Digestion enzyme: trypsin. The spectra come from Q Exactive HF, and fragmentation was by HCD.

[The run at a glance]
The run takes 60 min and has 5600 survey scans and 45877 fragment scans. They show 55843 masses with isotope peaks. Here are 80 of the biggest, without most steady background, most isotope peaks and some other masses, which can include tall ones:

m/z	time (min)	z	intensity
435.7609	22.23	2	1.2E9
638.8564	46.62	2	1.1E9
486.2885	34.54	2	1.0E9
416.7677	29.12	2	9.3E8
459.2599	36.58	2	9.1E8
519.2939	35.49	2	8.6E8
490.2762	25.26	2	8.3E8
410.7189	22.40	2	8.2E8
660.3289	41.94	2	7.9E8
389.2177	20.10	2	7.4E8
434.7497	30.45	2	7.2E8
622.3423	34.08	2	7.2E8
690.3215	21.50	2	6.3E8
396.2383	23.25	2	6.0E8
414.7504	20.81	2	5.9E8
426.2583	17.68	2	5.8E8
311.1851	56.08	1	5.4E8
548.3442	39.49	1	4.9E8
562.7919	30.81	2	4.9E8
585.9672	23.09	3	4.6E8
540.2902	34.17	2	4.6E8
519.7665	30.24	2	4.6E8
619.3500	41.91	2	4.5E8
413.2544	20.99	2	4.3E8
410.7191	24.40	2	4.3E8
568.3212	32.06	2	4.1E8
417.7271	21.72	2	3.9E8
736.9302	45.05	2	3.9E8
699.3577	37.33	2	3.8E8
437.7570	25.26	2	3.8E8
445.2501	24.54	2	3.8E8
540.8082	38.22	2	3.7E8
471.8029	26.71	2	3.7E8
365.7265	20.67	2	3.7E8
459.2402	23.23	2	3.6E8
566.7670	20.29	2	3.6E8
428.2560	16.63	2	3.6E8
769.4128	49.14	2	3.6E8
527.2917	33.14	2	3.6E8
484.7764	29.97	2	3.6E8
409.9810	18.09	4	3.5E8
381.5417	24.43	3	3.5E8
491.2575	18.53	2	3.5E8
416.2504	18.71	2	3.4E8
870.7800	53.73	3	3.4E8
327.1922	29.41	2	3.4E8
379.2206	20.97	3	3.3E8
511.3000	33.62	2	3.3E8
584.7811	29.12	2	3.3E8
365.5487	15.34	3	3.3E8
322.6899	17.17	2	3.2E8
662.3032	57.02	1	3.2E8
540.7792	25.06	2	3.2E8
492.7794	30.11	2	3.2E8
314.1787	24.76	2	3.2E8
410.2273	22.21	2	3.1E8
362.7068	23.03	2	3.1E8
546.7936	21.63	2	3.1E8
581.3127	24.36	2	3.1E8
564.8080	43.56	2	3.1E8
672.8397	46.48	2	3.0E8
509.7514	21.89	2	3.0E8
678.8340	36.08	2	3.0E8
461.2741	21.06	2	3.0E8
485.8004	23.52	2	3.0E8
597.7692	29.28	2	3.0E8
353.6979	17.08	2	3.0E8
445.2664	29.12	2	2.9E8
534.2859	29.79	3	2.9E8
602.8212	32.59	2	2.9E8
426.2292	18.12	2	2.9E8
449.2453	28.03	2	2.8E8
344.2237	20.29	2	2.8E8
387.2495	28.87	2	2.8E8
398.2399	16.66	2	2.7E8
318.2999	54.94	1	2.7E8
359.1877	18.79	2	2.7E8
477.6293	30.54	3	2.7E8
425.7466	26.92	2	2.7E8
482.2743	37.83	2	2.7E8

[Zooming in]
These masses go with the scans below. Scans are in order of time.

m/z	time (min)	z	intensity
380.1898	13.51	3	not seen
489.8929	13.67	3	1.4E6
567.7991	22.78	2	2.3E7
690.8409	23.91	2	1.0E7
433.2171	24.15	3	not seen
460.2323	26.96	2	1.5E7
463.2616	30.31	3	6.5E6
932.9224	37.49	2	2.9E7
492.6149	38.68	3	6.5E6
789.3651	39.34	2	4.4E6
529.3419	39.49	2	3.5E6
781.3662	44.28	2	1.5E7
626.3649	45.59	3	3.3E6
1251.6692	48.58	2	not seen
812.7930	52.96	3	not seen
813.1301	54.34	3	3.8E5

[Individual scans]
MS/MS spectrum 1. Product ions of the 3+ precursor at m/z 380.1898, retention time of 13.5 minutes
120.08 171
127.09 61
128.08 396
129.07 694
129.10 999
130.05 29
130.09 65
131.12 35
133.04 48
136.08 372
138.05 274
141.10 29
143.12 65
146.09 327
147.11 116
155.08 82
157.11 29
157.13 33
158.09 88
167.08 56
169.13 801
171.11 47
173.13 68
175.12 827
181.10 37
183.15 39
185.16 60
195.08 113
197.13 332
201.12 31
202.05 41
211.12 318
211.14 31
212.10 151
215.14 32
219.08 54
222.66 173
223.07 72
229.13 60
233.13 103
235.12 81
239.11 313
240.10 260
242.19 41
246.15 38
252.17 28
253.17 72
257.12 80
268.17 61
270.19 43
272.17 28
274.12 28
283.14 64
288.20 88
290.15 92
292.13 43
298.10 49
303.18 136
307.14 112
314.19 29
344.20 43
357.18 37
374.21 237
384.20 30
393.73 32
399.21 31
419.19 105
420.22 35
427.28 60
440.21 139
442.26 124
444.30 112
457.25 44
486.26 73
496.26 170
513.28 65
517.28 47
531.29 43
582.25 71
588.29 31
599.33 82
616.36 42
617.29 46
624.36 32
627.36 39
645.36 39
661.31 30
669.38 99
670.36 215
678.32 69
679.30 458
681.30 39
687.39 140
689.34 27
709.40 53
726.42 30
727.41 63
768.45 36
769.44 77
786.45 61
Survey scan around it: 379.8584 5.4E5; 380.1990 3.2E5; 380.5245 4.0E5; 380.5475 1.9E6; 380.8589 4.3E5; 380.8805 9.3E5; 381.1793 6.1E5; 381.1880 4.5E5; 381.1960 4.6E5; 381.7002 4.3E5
Annotation:
- y1-H2O, 157.11
- y1-NH3, 158.09
- y1, 175.12
- y2-NH3, 229.13
- b4-NH3(2+), 235.12
- b2, 242.19
- y2, 246.15
- y3, 303.18
- y4, 374.21
- y5-CH4SO, 457.25
- b4, 486.26
- y6-CH4SO, 588.29
- b5, 617.29
Interpretation: KLEDMM(ox)AGAR picked at isotope +1
How sure: moderate, 65%
Alternatives: KLEDM(ox)MAGAR picked at isotope +1 - very weak, 10%
Positional isomers that this scan does not fully resolve.

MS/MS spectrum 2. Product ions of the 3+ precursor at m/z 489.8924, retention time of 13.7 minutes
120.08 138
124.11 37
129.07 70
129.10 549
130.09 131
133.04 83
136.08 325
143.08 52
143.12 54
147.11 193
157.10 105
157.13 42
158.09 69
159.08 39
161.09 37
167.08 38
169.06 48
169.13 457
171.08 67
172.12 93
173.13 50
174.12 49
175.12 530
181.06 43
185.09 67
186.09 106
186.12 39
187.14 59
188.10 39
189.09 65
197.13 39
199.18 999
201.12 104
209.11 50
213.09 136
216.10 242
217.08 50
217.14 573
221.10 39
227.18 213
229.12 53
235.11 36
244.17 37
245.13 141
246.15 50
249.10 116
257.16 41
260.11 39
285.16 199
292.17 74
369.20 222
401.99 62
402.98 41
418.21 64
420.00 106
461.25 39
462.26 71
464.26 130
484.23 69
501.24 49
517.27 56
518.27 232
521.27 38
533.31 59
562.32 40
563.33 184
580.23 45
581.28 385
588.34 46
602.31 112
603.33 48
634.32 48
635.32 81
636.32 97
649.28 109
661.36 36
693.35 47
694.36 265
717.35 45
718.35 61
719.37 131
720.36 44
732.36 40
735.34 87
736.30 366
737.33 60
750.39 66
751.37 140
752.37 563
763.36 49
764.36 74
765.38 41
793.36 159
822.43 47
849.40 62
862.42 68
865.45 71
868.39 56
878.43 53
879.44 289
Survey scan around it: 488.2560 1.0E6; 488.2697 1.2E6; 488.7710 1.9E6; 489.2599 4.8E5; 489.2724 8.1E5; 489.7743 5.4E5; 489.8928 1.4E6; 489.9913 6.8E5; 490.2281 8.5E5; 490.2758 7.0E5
Annotation:
- y1-NH3, 158.09
- y1, 175.12
- a2, 217.14
- b2, 245.13
- y3, 369.20
- y4, 484.23
- y5, 581.28
- y7, 793.36
Interpretation: LMSQNTPDPDGHR
How sure: very strong, 98%
Alternatives: none

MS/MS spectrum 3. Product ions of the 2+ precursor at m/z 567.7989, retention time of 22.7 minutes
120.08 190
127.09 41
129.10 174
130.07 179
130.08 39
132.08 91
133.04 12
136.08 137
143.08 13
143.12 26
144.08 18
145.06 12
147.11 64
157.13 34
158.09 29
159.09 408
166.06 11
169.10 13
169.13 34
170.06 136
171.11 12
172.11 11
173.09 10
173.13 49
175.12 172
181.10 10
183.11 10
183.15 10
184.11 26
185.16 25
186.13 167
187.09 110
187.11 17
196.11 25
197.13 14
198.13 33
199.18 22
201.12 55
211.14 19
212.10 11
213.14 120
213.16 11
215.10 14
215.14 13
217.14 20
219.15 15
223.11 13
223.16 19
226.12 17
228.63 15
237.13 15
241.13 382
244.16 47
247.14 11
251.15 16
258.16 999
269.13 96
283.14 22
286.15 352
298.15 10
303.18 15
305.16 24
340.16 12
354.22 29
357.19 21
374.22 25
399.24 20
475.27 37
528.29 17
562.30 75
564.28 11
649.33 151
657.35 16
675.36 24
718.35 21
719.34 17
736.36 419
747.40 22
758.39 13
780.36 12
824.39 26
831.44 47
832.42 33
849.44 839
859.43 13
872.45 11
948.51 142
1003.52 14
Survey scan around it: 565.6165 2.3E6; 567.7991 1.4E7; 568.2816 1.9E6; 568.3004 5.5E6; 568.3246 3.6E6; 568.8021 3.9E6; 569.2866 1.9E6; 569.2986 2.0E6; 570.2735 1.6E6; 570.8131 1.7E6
Annotation:
- y1-NH3, 158.09
- immonium W, 159.09
- int TA, 173.09
- int LS-CO, 173.13
- y1, 175.12
- int LS-H2O, 183.11
- int VL-CO, 185.16
- int LS, 201.12
- int VL, 213.16
- a2, 258.16
- b2, 286.15
- y2, 303.18
- y3-NH3, 357.19
- y3, 374.22
- b3, 399.24
- y4, 475.27
- y5, 562.30
- y6, 649.33
- y7-H2O, 718.35
- y7, 736.36
- y8-H2O, 831.44
- b8, 832.42
- y8, 849.44
- y9, 948.51
Interpretation: WVLSSSTAQR
How sure: very strong, 99%
Alternatives: none

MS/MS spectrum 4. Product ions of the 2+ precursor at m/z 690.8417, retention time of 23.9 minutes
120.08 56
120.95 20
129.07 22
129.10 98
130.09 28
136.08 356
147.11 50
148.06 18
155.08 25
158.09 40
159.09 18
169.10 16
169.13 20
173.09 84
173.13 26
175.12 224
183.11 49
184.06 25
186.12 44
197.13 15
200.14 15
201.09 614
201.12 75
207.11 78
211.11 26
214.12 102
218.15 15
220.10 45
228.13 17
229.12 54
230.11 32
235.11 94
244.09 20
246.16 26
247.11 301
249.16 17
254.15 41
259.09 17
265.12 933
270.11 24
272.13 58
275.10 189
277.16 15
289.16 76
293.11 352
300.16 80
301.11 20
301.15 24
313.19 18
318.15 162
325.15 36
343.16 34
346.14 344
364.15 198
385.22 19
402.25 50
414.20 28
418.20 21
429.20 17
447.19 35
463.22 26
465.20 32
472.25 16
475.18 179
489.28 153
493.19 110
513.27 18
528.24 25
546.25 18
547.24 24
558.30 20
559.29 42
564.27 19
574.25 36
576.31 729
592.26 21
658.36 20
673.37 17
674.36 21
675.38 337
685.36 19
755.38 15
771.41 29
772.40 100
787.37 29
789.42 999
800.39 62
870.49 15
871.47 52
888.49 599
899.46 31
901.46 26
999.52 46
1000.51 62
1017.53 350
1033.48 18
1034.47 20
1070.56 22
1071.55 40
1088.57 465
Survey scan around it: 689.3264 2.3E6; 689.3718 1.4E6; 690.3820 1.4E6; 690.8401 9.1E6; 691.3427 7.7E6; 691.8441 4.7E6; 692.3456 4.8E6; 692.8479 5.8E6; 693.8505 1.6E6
Annotation:
- immonium Y, 136.08
- y1-NH3, 158.09
- int AE-CO, 173.09
- int SL-CO, 173.13
- y1, 175.12
- int SL-H2O, 183.11
- int VN-CO, 186.12
- int LN-CO, 200.14
- int AE, 201.09
- int SL, 201.12
- int YA-CO, 207.11
- int EV-H2O, 211.11
- int VN, 214.12
- int LN, 228.13
- int EV, 229.12
- int YA, 235.11
- a2, 265.12
- y2-NH3, 272.13
- b2-H2O, 275.10
- y2, 289.16
- b2, 293.11
- int AEV, 300.16
- int VNV, 313.19
- int EVN-H2O, 325.15
- int EVN, 343.16
- b3-H2O, 346.14
- b3, 364.15
- y3-NH3, 385.22
- y3, 402.25
- int AEVN, 414.20
- int YAEV, 463.22
- a4, 465.20
- y4-NH3, 472.25
- b4-H2O, 475.18
- y4, 489.28
- b4, 493.19
- y5-H2O, 558.30
- y5-NH3, 559.29
- a5, 564.27
- b5-H2O, 574.25
- y5, 576.31
- b5, 592.26
- y6-NH3, 658.36
- y6, 675.38
- y7-H2O, 771.41
- y7-NH3, 772.40
- b7-H2O, 787.37
- y7, 789.42
- y8-H2O, 870.49
- y8-NH3, 871.47
- y8, 888.49
- y9-H2O, 999.52
- y9-NH3, 1000.51
- y9, 1017.53
- y10-H2O, 1070.56
- y10-NH3, 1071.55
- y10, 1088.57
Interpretation: EYAEVNVSSLNR
How sure: very strong, 99%
Alternatives: none

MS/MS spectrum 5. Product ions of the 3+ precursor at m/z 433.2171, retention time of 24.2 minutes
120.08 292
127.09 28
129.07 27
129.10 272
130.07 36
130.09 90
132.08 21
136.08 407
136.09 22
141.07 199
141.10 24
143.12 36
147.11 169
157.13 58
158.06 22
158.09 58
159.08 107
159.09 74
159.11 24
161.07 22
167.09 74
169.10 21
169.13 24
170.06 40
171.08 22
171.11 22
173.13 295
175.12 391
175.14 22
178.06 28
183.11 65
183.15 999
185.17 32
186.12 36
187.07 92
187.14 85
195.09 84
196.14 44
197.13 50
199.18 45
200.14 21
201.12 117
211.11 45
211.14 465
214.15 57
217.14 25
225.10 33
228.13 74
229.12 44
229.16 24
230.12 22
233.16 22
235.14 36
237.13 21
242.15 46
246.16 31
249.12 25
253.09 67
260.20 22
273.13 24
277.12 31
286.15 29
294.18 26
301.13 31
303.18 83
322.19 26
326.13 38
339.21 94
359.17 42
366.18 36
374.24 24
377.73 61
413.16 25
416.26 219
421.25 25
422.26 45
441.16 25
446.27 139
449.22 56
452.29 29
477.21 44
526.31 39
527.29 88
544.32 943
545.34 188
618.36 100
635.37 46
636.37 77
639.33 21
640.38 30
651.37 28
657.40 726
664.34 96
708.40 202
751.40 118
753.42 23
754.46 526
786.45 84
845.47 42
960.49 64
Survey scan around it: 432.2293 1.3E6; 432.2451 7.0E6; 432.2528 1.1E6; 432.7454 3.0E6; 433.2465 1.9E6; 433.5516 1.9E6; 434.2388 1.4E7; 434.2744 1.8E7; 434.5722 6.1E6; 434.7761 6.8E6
Annotation:
- immonium F, 120.08
- y1-H2O, 129.10
- y1-NH3, 130.09
- y1, 147.11
- a2, 159.08
- b2, 187.07
- y2, 260.20
- y3, 374.24
- y5, 618.36
- y7, 786.45
Interpretation: ADMGHPAPFNLK
How sure: strong, 90%
Alternatives: none

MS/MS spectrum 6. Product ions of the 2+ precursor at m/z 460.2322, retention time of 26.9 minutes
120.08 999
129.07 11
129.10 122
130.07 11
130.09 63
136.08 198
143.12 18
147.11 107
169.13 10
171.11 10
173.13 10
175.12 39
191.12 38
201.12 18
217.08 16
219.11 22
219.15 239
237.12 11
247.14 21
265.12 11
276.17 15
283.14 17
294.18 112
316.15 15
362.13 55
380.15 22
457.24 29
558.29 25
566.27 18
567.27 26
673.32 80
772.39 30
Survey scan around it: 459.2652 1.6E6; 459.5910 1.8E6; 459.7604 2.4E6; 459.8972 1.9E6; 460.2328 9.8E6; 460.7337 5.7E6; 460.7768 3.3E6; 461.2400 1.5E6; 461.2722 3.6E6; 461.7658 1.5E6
Annotation:
- immonium F, 120.08
- y1-H2O, 129.10
- y1-NH3, 130.09
- immonium Y, 136.08
- y1, 147.11
- int DT, 217.08
- a2, 219.15
- int TY-CO, 237.12
- b2, 247.14
- int TY, 265.12
- y2-H2O, 276.17
- y2, 294.18
- int VDT, 316.15
- int DTY-H2O, 362.13
- int DTY, 380.15
- y3, 457.24
- y4, 558.29
- y5, 673.32
- y6, 772.39
Interpretation: FVDTYFK
How sure: very strong, 99%
Alternatives: none

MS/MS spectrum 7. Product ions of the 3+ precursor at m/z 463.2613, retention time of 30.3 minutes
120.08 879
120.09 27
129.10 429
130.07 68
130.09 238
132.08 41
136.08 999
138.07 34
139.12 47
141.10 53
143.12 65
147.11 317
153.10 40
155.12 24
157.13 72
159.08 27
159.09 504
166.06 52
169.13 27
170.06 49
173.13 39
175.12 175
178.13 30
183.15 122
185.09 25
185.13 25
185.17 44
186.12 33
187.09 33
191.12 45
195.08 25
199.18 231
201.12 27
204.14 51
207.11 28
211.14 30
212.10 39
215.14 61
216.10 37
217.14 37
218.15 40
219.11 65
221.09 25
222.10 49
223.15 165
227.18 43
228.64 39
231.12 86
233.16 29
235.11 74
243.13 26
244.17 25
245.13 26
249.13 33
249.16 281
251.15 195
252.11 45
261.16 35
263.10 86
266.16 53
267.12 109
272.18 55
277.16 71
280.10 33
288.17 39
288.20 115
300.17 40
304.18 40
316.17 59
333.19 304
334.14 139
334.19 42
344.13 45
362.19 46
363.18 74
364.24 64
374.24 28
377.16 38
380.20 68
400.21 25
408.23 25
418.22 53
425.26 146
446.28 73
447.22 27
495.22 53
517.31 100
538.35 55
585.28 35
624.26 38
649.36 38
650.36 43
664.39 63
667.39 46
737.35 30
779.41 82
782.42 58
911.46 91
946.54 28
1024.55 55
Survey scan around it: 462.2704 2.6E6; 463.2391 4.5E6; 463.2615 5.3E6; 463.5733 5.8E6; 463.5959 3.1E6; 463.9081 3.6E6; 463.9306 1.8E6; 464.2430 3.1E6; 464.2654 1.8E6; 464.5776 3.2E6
Annotation:
- y1, 175.12
- a2, 199.18
- b2, 227.18
- y2, 288.20
- b3, 364.24
- y3, 425.26
- y7-H2O(2+), 447.22
- y4, 538.35
- y5-NH3, 650.36
- y5, 667.39
- y6, 782.42
- y7, 911.46
- y8, 1024.55
Interpretation: LLHLEDELHLR
How sure: strong, 90%
Alternatives: none

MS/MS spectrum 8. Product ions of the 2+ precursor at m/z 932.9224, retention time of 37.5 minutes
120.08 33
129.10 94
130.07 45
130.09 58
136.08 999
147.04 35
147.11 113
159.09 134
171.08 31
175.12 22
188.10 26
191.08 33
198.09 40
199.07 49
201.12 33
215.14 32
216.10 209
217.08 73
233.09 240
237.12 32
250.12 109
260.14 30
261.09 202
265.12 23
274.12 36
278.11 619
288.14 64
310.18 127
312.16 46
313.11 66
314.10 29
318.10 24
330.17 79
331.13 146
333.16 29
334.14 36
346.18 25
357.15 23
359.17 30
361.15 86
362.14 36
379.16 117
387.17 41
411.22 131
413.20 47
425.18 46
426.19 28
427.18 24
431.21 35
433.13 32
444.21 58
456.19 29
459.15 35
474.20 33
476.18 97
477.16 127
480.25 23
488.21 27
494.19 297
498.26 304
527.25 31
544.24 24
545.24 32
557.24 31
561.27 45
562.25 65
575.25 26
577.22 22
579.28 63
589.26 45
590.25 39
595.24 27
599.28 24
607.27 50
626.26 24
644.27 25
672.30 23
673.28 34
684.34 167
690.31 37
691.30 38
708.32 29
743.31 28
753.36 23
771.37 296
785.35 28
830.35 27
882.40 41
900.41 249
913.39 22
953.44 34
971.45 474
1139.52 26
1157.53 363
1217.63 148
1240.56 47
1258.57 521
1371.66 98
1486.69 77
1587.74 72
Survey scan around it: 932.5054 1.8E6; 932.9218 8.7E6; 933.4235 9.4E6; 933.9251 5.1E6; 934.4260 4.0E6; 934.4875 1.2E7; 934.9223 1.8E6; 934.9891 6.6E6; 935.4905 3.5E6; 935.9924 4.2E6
Annotation:
- y1-H2O, 129.10
- y1-NH3, 130.09
- immonium Y, 136.08
- y1, 147.11
- immonium W, 159.09
- int NT-CO, 188.10
- int NT-H2O, 198.09
- int TD-H2O, 199.07
- int IT, 215.14
- int NT, 216.10
- int TD, 217.08
- int TY-CO, 237.12
- a2, 250.12
- int TW-CO, 260.14
- b2-NH3, 261.09
- int TY, 265.12
- int SW, 274.12
- b2, 278.11
- int TW, 288.14
- y2, 310.18
- int TDI-H2O, 312.16
- int NTD-H2O, 313.11
- int TDI, 330.17
- int NTD, 331.13
- int TWA, 359.17
- b3-H2O, 361.15
- b3-NH3, 362.14
- b3, 379.16
- int WAE, 387.17
- y3, 411.22
- int TDIT, 431.21
- int WAES, 474.20
- b4-H2O, 476.18
- b4-NH3, 477.16
- y4-H2O, 480.25
- int TWAE, 488.21
- b4, 494.19
- y4, 498.26
- a5, 579.28
- b5-H2O, 589.26
- b5-NH3, 590.25
- b5, 607.27
- y5, 684.34
- b6-H2O, 690.31
- b6-NH3, 691.30
- b6, 708.32
- y6-H2O, 753.36
- y6, 771.37
- y7-H2O, 882.40
- y7, 900.41
- y8-H2O, 953.44
- y8, 971.45
- y9-H2O, 1139.52
- y9, 1157.53
- y10-H2O, 1240.56
- y10, 1258.57
- y11, 1371.66
- y12, 1486.69
- y13, 1587.74
Interpretation: YNTDITWAESWSTYK
How sure: very strong, 99%
Alternatives: none

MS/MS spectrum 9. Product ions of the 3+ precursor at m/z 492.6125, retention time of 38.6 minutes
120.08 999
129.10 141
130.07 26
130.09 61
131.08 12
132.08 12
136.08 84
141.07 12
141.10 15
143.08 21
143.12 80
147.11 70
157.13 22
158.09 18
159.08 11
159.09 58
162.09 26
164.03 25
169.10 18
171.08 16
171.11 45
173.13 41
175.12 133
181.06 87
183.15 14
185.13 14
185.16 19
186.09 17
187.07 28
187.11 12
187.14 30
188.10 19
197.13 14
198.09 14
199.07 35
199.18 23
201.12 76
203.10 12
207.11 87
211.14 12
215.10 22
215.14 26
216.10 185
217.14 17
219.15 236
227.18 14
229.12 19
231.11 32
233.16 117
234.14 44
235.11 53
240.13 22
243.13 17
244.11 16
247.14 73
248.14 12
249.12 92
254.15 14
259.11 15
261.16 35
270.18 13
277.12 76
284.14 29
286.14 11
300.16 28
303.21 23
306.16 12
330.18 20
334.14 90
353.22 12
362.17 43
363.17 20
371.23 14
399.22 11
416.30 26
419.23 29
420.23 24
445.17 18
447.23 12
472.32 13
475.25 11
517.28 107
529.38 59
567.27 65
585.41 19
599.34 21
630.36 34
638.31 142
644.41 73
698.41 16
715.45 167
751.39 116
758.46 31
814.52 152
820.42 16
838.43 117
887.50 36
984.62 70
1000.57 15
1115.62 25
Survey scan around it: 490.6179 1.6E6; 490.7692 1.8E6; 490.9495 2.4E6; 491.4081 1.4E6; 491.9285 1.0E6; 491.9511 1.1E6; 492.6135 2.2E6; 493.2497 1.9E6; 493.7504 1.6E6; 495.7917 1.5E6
Annotation:
- immonium F, 120.08
- y1-NH3, 158.09
- y1, 175.12
- a2, 188.10
- b2-H2O, 198.09
- b2-NH3, 199.07
- b2, 216.10
- int GIV, 270.18
- int VAD, 286.14
- int EGI, 300.16
- y2, 303.21
- int FEG, 334.14
- b3, 363.17
- int EGIV, 399.22
- y3, 416.30
- int FEGI, 447.23
- y4, 529.38
- y5, 644.41
- y6-NH3, 698.41
- y6, 715.45
- y7, 814.52
- y9, 984.62
Interpretation: SQFEGIVADLIKR
How sure: very strong, 99%
Alternatives: none
Looks chimeric with: IFVDIEKLPWSK, charge 3, m/z 492.28; its peaks: y1 147.11, y2 234.14, b2 261.16, y3 420.23, b4 475.25, y4 517.28, y5 630.36, y6 758.46, y7 887.50, y9 1115.62

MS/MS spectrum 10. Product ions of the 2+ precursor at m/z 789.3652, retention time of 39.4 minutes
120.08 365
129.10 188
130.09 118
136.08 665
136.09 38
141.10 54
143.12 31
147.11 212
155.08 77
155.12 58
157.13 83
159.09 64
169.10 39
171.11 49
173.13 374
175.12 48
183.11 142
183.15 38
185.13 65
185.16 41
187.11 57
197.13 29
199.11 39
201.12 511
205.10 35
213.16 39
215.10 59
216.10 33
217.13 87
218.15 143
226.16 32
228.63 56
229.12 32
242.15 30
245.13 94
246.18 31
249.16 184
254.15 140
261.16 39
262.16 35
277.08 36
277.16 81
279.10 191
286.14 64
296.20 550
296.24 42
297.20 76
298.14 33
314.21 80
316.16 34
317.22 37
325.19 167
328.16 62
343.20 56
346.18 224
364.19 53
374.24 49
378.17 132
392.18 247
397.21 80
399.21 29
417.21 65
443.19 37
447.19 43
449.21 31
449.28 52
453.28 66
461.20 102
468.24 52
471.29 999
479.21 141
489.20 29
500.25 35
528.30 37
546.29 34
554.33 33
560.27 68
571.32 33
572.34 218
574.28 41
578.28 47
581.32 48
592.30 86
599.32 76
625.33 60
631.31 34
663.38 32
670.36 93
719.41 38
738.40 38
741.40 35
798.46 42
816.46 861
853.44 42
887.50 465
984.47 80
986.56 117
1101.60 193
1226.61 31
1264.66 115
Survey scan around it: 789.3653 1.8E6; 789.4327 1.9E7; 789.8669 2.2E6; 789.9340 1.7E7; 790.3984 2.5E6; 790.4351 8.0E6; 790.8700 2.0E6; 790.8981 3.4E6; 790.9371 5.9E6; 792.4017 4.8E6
Annotation:
- immonium F, 120.08
- y1-H2O, 129.10
- y1-NH3, 130.09
- immonium Y, 136.08
- y1, 147.11
- b2, 205.10
- y2, 246.18
- y5, 625.33
- y6, 738.40
- y7, 853.44
- y8, 984.47
- y10, 1226.61
Interpretation: FGM(ox)ELMDISEYVK
How sure: strong, 90%
Alternatives: none

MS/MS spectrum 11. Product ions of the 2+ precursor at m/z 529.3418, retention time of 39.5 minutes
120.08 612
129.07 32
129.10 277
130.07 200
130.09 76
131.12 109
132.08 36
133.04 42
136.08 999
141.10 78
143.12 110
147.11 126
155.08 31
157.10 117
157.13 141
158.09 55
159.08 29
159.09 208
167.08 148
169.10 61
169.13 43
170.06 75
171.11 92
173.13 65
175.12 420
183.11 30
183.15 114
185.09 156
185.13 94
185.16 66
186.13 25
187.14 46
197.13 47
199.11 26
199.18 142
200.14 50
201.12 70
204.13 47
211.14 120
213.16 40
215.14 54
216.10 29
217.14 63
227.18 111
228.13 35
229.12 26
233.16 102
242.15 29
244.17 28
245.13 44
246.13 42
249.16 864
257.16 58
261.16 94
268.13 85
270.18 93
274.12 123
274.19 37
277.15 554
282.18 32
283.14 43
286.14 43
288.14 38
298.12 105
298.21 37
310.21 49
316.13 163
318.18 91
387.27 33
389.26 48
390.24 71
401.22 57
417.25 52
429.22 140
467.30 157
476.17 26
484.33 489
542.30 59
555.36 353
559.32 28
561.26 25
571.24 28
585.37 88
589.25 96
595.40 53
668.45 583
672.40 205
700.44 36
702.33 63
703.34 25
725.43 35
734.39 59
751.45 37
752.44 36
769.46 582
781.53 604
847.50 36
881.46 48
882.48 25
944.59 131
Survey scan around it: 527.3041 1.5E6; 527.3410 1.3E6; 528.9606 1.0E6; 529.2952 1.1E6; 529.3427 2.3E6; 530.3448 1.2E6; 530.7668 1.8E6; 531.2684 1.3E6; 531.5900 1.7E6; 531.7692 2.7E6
Annotation:
- immonium Y, 136.08
- int AP-CO, 141.10
- int LA-CO, 157.13
- y1-NH3, 158.09
- int AP, 169.10
- y1, 175.12
- int PL-CO, 183.15
- int LA, 185.13
- int LV-CO, 185.16
- int IL-CO, 199.18
- int PL, 211.14
- int LV, 213.16
- int IL, 227.18
- a2, 249.16
- y2-NH3, 257.16
- y2, 274.19
- b2, 277.15
- int LAP, 282.18
- int ILA, 298.21
- int PLV, 310.21
- y3, 387.27
- b3, 390.24
- y4-NH3, 467.30
- y4, 484.33
- y5, 555.36
- y6, 668.45
- y7, 781.53
- y8, 944.59
Interpretation: IYILAPLVR
How sure: weak, 50%
Alternatives: IYLLAPLVR - weak, 50%
The I/L forms fit the peaks equally well.

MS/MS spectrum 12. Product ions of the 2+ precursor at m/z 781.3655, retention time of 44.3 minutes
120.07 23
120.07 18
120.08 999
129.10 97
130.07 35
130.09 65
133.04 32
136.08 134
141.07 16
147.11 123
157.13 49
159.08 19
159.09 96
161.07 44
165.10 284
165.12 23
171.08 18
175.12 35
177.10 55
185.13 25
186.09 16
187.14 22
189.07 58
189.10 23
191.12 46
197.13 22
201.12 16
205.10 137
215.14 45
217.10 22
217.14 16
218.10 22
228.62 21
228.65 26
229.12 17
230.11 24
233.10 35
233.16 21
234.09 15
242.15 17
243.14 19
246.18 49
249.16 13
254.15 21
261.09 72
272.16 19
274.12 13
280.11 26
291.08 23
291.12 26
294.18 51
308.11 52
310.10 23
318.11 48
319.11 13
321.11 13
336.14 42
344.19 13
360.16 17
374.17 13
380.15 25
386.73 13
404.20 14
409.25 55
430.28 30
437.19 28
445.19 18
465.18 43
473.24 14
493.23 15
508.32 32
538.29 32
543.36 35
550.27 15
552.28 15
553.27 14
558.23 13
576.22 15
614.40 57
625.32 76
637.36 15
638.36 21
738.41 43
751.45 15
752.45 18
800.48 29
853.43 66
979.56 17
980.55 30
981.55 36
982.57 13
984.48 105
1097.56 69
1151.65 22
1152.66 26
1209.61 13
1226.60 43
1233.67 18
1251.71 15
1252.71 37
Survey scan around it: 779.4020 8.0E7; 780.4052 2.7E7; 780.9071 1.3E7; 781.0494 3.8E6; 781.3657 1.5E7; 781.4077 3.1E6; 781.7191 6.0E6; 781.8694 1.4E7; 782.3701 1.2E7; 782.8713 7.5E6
Relative to scan 10, the neutral mass is about 16.00 Da lighter. Shared peaks include scan 10's b2, y1, y2, y5, y6, y7, y8 and y10.
Annotation:
- immonium F, 120.08
- y1-H2O, 129.10
- y1-NH3, 130.09
- immonium Y, 136.08
- y1, 147.11
- int GM-CO, 161.07
- a2, 177.10
- int GM, 189.07
- int IS, 201.12
- b2, 205.10
- int EL-CO, 215.14
- int DI, 229.12
- int ME-CO, 233.10
- int EL, 243.14
- y2, 246.18
- int ME, 261.09
- int GME, 318.11
- b3, 336.14
- int LMD, 360.16
- int SEY, 380.15
- y3, 409.25
- a4, 437.19
- int DISE, 445.19
- b4, 465.18
- int LMDI, 473.24
- int ISEY, 493.23
- y4, 538.29
- y5, 625.32
- y6, 738.41
- y7, 853.43
- y8, 984.48
- y9, 1097.56
- y10, 1226.60
Interpretation: FGMELMDISEYVK
How sure: very strong, 99%
Alternatives: none

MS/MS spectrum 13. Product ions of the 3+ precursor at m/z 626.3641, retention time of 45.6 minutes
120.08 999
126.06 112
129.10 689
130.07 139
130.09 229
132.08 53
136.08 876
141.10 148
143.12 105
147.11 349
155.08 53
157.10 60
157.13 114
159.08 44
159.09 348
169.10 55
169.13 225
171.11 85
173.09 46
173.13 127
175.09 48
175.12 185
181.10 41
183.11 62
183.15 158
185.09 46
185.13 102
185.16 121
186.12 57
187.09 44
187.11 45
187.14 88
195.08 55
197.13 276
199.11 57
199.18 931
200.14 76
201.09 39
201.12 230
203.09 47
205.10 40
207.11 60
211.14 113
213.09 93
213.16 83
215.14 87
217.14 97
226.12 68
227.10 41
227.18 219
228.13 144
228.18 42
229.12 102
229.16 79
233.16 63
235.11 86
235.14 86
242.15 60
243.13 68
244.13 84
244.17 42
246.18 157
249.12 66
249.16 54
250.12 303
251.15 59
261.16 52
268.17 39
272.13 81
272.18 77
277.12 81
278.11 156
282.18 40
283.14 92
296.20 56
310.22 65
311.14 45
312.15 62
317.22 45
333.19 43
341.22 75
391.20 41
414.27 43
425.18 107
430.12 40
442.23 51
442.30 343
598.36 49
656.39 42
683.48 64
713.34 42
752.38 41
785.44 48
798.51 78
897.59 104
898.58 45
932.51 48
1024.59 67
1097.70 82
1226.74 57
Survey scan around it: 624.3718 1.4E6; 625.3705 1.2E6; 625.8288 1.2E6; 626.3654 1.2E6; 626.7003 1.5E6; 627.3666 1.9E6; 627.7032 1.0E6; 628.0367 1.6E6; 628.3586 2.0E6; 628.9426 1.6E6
Annotation:
- immonium F, 120.08
- y1-H2O, 129.10
- y1-NH3, 130.09
- immonium Y, 136.08
- y1, 147.11
- y3(2+), 173.13
- a2, 199.18
- b2, 227.18
- y2-NH3, 229.16
- y2, 246.18
- int PVV, 296.20
- int IPV, 310.22
- b3, 341.22
- int INY, 391.20
- int NYF, 425.18
- y4, 442.30
- y6, 683.48
- y7, 798.51
- y8, 897.59
- y10, 1097.70
- y11, 1226.74
Interpretation: IINYFESIVDKIPVVK
How sure: very strong, 99%
Alternatives: none

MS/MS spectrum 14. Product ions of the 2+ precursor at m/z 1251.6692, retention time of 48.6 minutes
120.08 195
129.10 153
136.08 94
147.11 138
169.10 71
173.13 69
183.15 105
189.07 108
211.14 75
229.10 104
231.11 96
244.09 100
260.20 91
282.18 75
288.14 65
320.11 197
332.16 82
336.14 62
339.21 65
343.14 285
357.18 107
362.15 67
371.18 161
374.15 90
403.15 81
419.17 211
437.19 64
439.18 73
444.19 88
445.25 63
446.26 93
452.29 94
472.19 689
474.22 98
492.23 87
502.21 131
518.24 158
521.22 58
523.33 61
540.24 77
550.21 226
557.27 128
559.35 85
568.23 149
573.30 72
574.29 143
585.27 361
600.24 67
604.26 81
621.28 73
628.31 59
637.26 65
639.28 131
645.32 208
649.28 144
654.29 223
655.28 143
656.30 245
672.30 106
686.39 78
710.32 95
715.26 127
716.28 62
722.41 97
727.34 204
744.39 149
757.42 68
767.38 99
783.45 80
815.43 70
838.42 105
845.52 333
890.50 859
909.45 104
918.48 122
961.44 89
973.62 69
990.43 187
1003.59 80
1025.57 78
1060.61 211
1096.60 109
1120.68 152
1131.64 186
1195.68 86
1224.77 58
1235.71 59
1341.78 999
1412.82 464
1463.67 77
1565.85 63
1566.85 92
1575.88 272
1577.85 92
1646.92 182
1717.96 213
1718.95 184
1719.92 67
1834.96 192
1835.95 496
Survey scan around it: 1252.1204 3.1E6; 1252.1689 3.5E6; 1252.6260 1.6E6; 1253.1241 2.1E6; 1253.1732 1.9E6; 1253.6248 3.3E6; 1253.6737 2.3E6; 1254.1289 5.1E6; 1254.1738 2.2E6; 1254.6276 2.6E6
Annotation:
- y1-H2O, 129.10
- immonium Y, 136.08
- y1, 147.11
- a2, 173.13
- int API, 282.18
- int YAP, 332.16
- int PMN, 343.14
- int NEI, 357.18
- y4, 446.26
- int PIAGL, 452.29
- int PMNE, 472.19
- y5, 559.35
- int PAYLE, 574.29
- int PMNEI, 585.27
- int PAYLEA, 645.32
- b6-H2O, 654.29
- b6-NH3, 655.28
- int PMNEIA, 656.30
- b6, 672.30
- y6, 722.41
- b7-H2O, 767.38
- b8-H2O, 838.42
- y8, 890.50
- b9-H2O, 909.45
- y9, 1003.59
- y10, 1060.61
- y11, 1131.64
- y13, 1341.78
- y14, 1412.82
- y15, 1575.88
- y16, 1646.92
- y17, 1717.96
Interpretation: SLPMNEIAAYAPIAGLPAYLEAVK
How sure: very strong, 99%
Alternatives: none

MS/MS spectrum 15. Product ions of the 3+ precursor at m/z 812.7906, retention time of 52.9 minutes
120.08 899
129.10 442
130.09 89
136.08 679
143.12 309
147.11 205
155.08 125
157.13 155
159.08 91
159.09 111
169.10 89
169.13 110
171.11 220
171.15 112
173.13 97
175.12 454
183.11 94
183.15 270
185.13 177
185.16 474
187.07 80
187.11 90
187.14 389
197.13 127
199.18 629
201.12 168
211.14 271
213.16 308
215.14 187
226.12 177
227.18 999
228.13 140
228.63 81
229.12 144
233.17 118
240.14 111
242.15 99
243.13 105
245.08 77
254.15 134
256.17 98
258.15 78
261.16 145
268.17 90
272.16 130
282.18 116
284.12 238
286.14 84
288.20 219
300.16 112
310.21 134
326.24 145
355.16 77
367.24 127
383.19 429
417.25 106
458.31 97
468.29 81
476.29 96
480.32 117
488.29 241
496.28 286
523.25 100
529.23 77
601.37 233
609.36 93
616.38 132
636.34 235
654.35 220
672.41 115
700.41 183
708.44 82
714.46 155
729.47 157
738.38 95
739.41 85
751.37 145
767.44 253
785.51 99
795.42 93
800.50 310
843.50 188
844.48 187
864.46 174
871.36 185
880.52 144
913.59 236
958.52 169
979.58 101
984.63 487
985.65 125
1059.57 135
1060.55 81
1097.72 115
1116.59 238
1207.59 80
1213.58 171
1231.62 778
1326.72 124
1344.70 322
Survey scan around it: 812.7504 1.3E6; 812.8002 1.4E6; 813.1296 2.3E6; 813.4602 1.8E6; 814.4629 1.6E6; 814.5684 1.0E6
Annotation:
- y1, 175.12
- a2, 199.18
- b2, 227.18
- int VPG, 254.15
- int ISA, 272.16
- int PGE, 284.12
- int GEV, 286.14
- y2, 288.20
- int LVP, 310.21
- b3, 326.24
- int LVPG, 367.24
- int VPGE, 383.19
- y3, 417.25
- b5, 480.32
- y4, 488.29
- int PGEVI, 496.28
- y5, 601.37
- b6, 609.36
- b7, 708.44
- y6, 714.46
- y7, 843.50
- y8, 958.52
- b10, 979.58
- y9, 1059.57
- y10, 1116.59
- y11-H2O, 1213.58
- y11, 1231.62
- y12, 1344.70
Interpretation: LLVPGEVISAIIN(deam)GTDELLAELR
How sure: very strong, 99%
Alternatives: none

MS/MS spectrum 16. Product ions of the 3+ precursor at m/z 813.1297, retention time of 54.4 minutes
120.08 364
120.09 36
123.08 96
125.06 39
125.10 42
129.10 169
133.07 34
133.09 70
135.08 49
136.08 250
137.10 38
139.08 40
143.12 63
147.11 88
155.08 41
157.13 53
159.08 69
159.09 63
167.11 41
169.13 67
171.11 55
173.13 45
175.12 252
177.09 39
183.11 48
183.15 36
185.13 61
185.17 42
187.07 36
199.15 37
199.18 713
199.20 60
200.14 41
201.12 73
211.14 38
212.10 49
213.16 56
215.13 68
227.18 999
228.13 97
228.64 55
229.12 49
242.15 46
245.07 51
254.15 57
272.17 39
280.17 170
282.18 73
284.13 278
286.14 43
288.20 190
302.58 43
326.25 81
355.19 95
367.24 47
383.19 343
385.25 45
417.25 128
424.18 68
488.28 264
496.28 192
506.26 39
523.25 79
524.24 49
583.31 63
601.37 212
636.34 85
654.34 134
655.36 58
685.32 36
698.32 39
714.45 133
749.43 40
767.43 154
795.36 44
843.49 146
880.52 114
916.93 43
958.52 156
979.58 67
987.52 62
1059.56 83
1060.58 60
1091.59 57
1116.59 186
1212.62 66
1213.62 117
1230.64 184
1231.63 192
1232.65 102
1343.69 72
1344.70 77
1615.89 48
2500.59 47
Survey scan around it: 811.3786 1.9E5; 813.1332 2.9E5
Annotation:
- int PG, 155.08
- int AI-CO, 157.13
- int SA, 159.08
- int IS-CO, 173.13
- y1, 175.12
- int IS-H2O, 183.11
- int AI, 185.13
- int LV-CO, 185.17
- int GE, 187.07
- a2, 199.18
- int IS, 201.12
- int LV, 213.16
- b2, 227.18
- int EV, 229.12
- int VPG, 254.15
- int PGE, 284.13
- int GEV, 286.14
- y2, 288.20
- b3, 326.25
- int VPGE, 383.19
- y3, 417.25
- y4, 488.28
- int PGEVI, 496.28
- int PGEVIS, 583.31
- y5, 601.37
- y6, 714.45
- y7, 843.49
- y8, 958.52
- b10, 979.58
- y9, 1059.56
- y10, 1116.59
- y11-H2O, 1213.62
- y11, 1231.63
- y12, 1344.70
Interpretation: LLVPGEVISAIIN(deam)GTDELLAELR picked at isotope +1
How sure: weak, 55%
Alternatives: LLVPGEVISAIINGTDELLAELR picked at isotope +2 - very weak, 35%
The 1 Da shift has two readings: isotope or deamidation.

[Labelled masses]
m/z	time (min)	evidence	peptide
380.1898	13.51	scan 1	KLEDMM(ox)AGAR picked at isotope +1 (uncertain)
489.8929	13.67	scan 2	LMSQNTPDPDGHR
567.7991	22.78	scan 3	WVLSSSTAQR
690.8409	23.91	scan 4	EYAEVNVSSLNR
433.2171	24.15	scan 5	ADMGHPAPFNLK
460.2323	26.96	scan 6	FVDTYFK
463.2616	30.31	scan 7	LLHLEDELHLR
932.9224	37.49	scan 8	YNTDITWAESWSTYK
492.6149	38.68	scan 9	SQFEGIVADLIKR
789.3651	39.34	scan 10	FGM(ox)ELMDISEYVK
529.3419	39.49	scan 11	IYILAPLVR (I or L uncertain)
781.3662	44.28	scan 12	FGMELMDISEYVK
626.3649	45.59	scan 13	IINYFESIVDKIPVVK
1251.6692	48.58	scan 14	SLPMNEIAAYAPIAGLPAYLEAVK
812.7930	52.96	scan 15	LLVPGEVISAIIN(deam)GTDELLAELR
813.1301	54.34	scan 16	LLVPGEVISAIIN(deam)GTDELLAELR picked at isotope +1 (uncertain)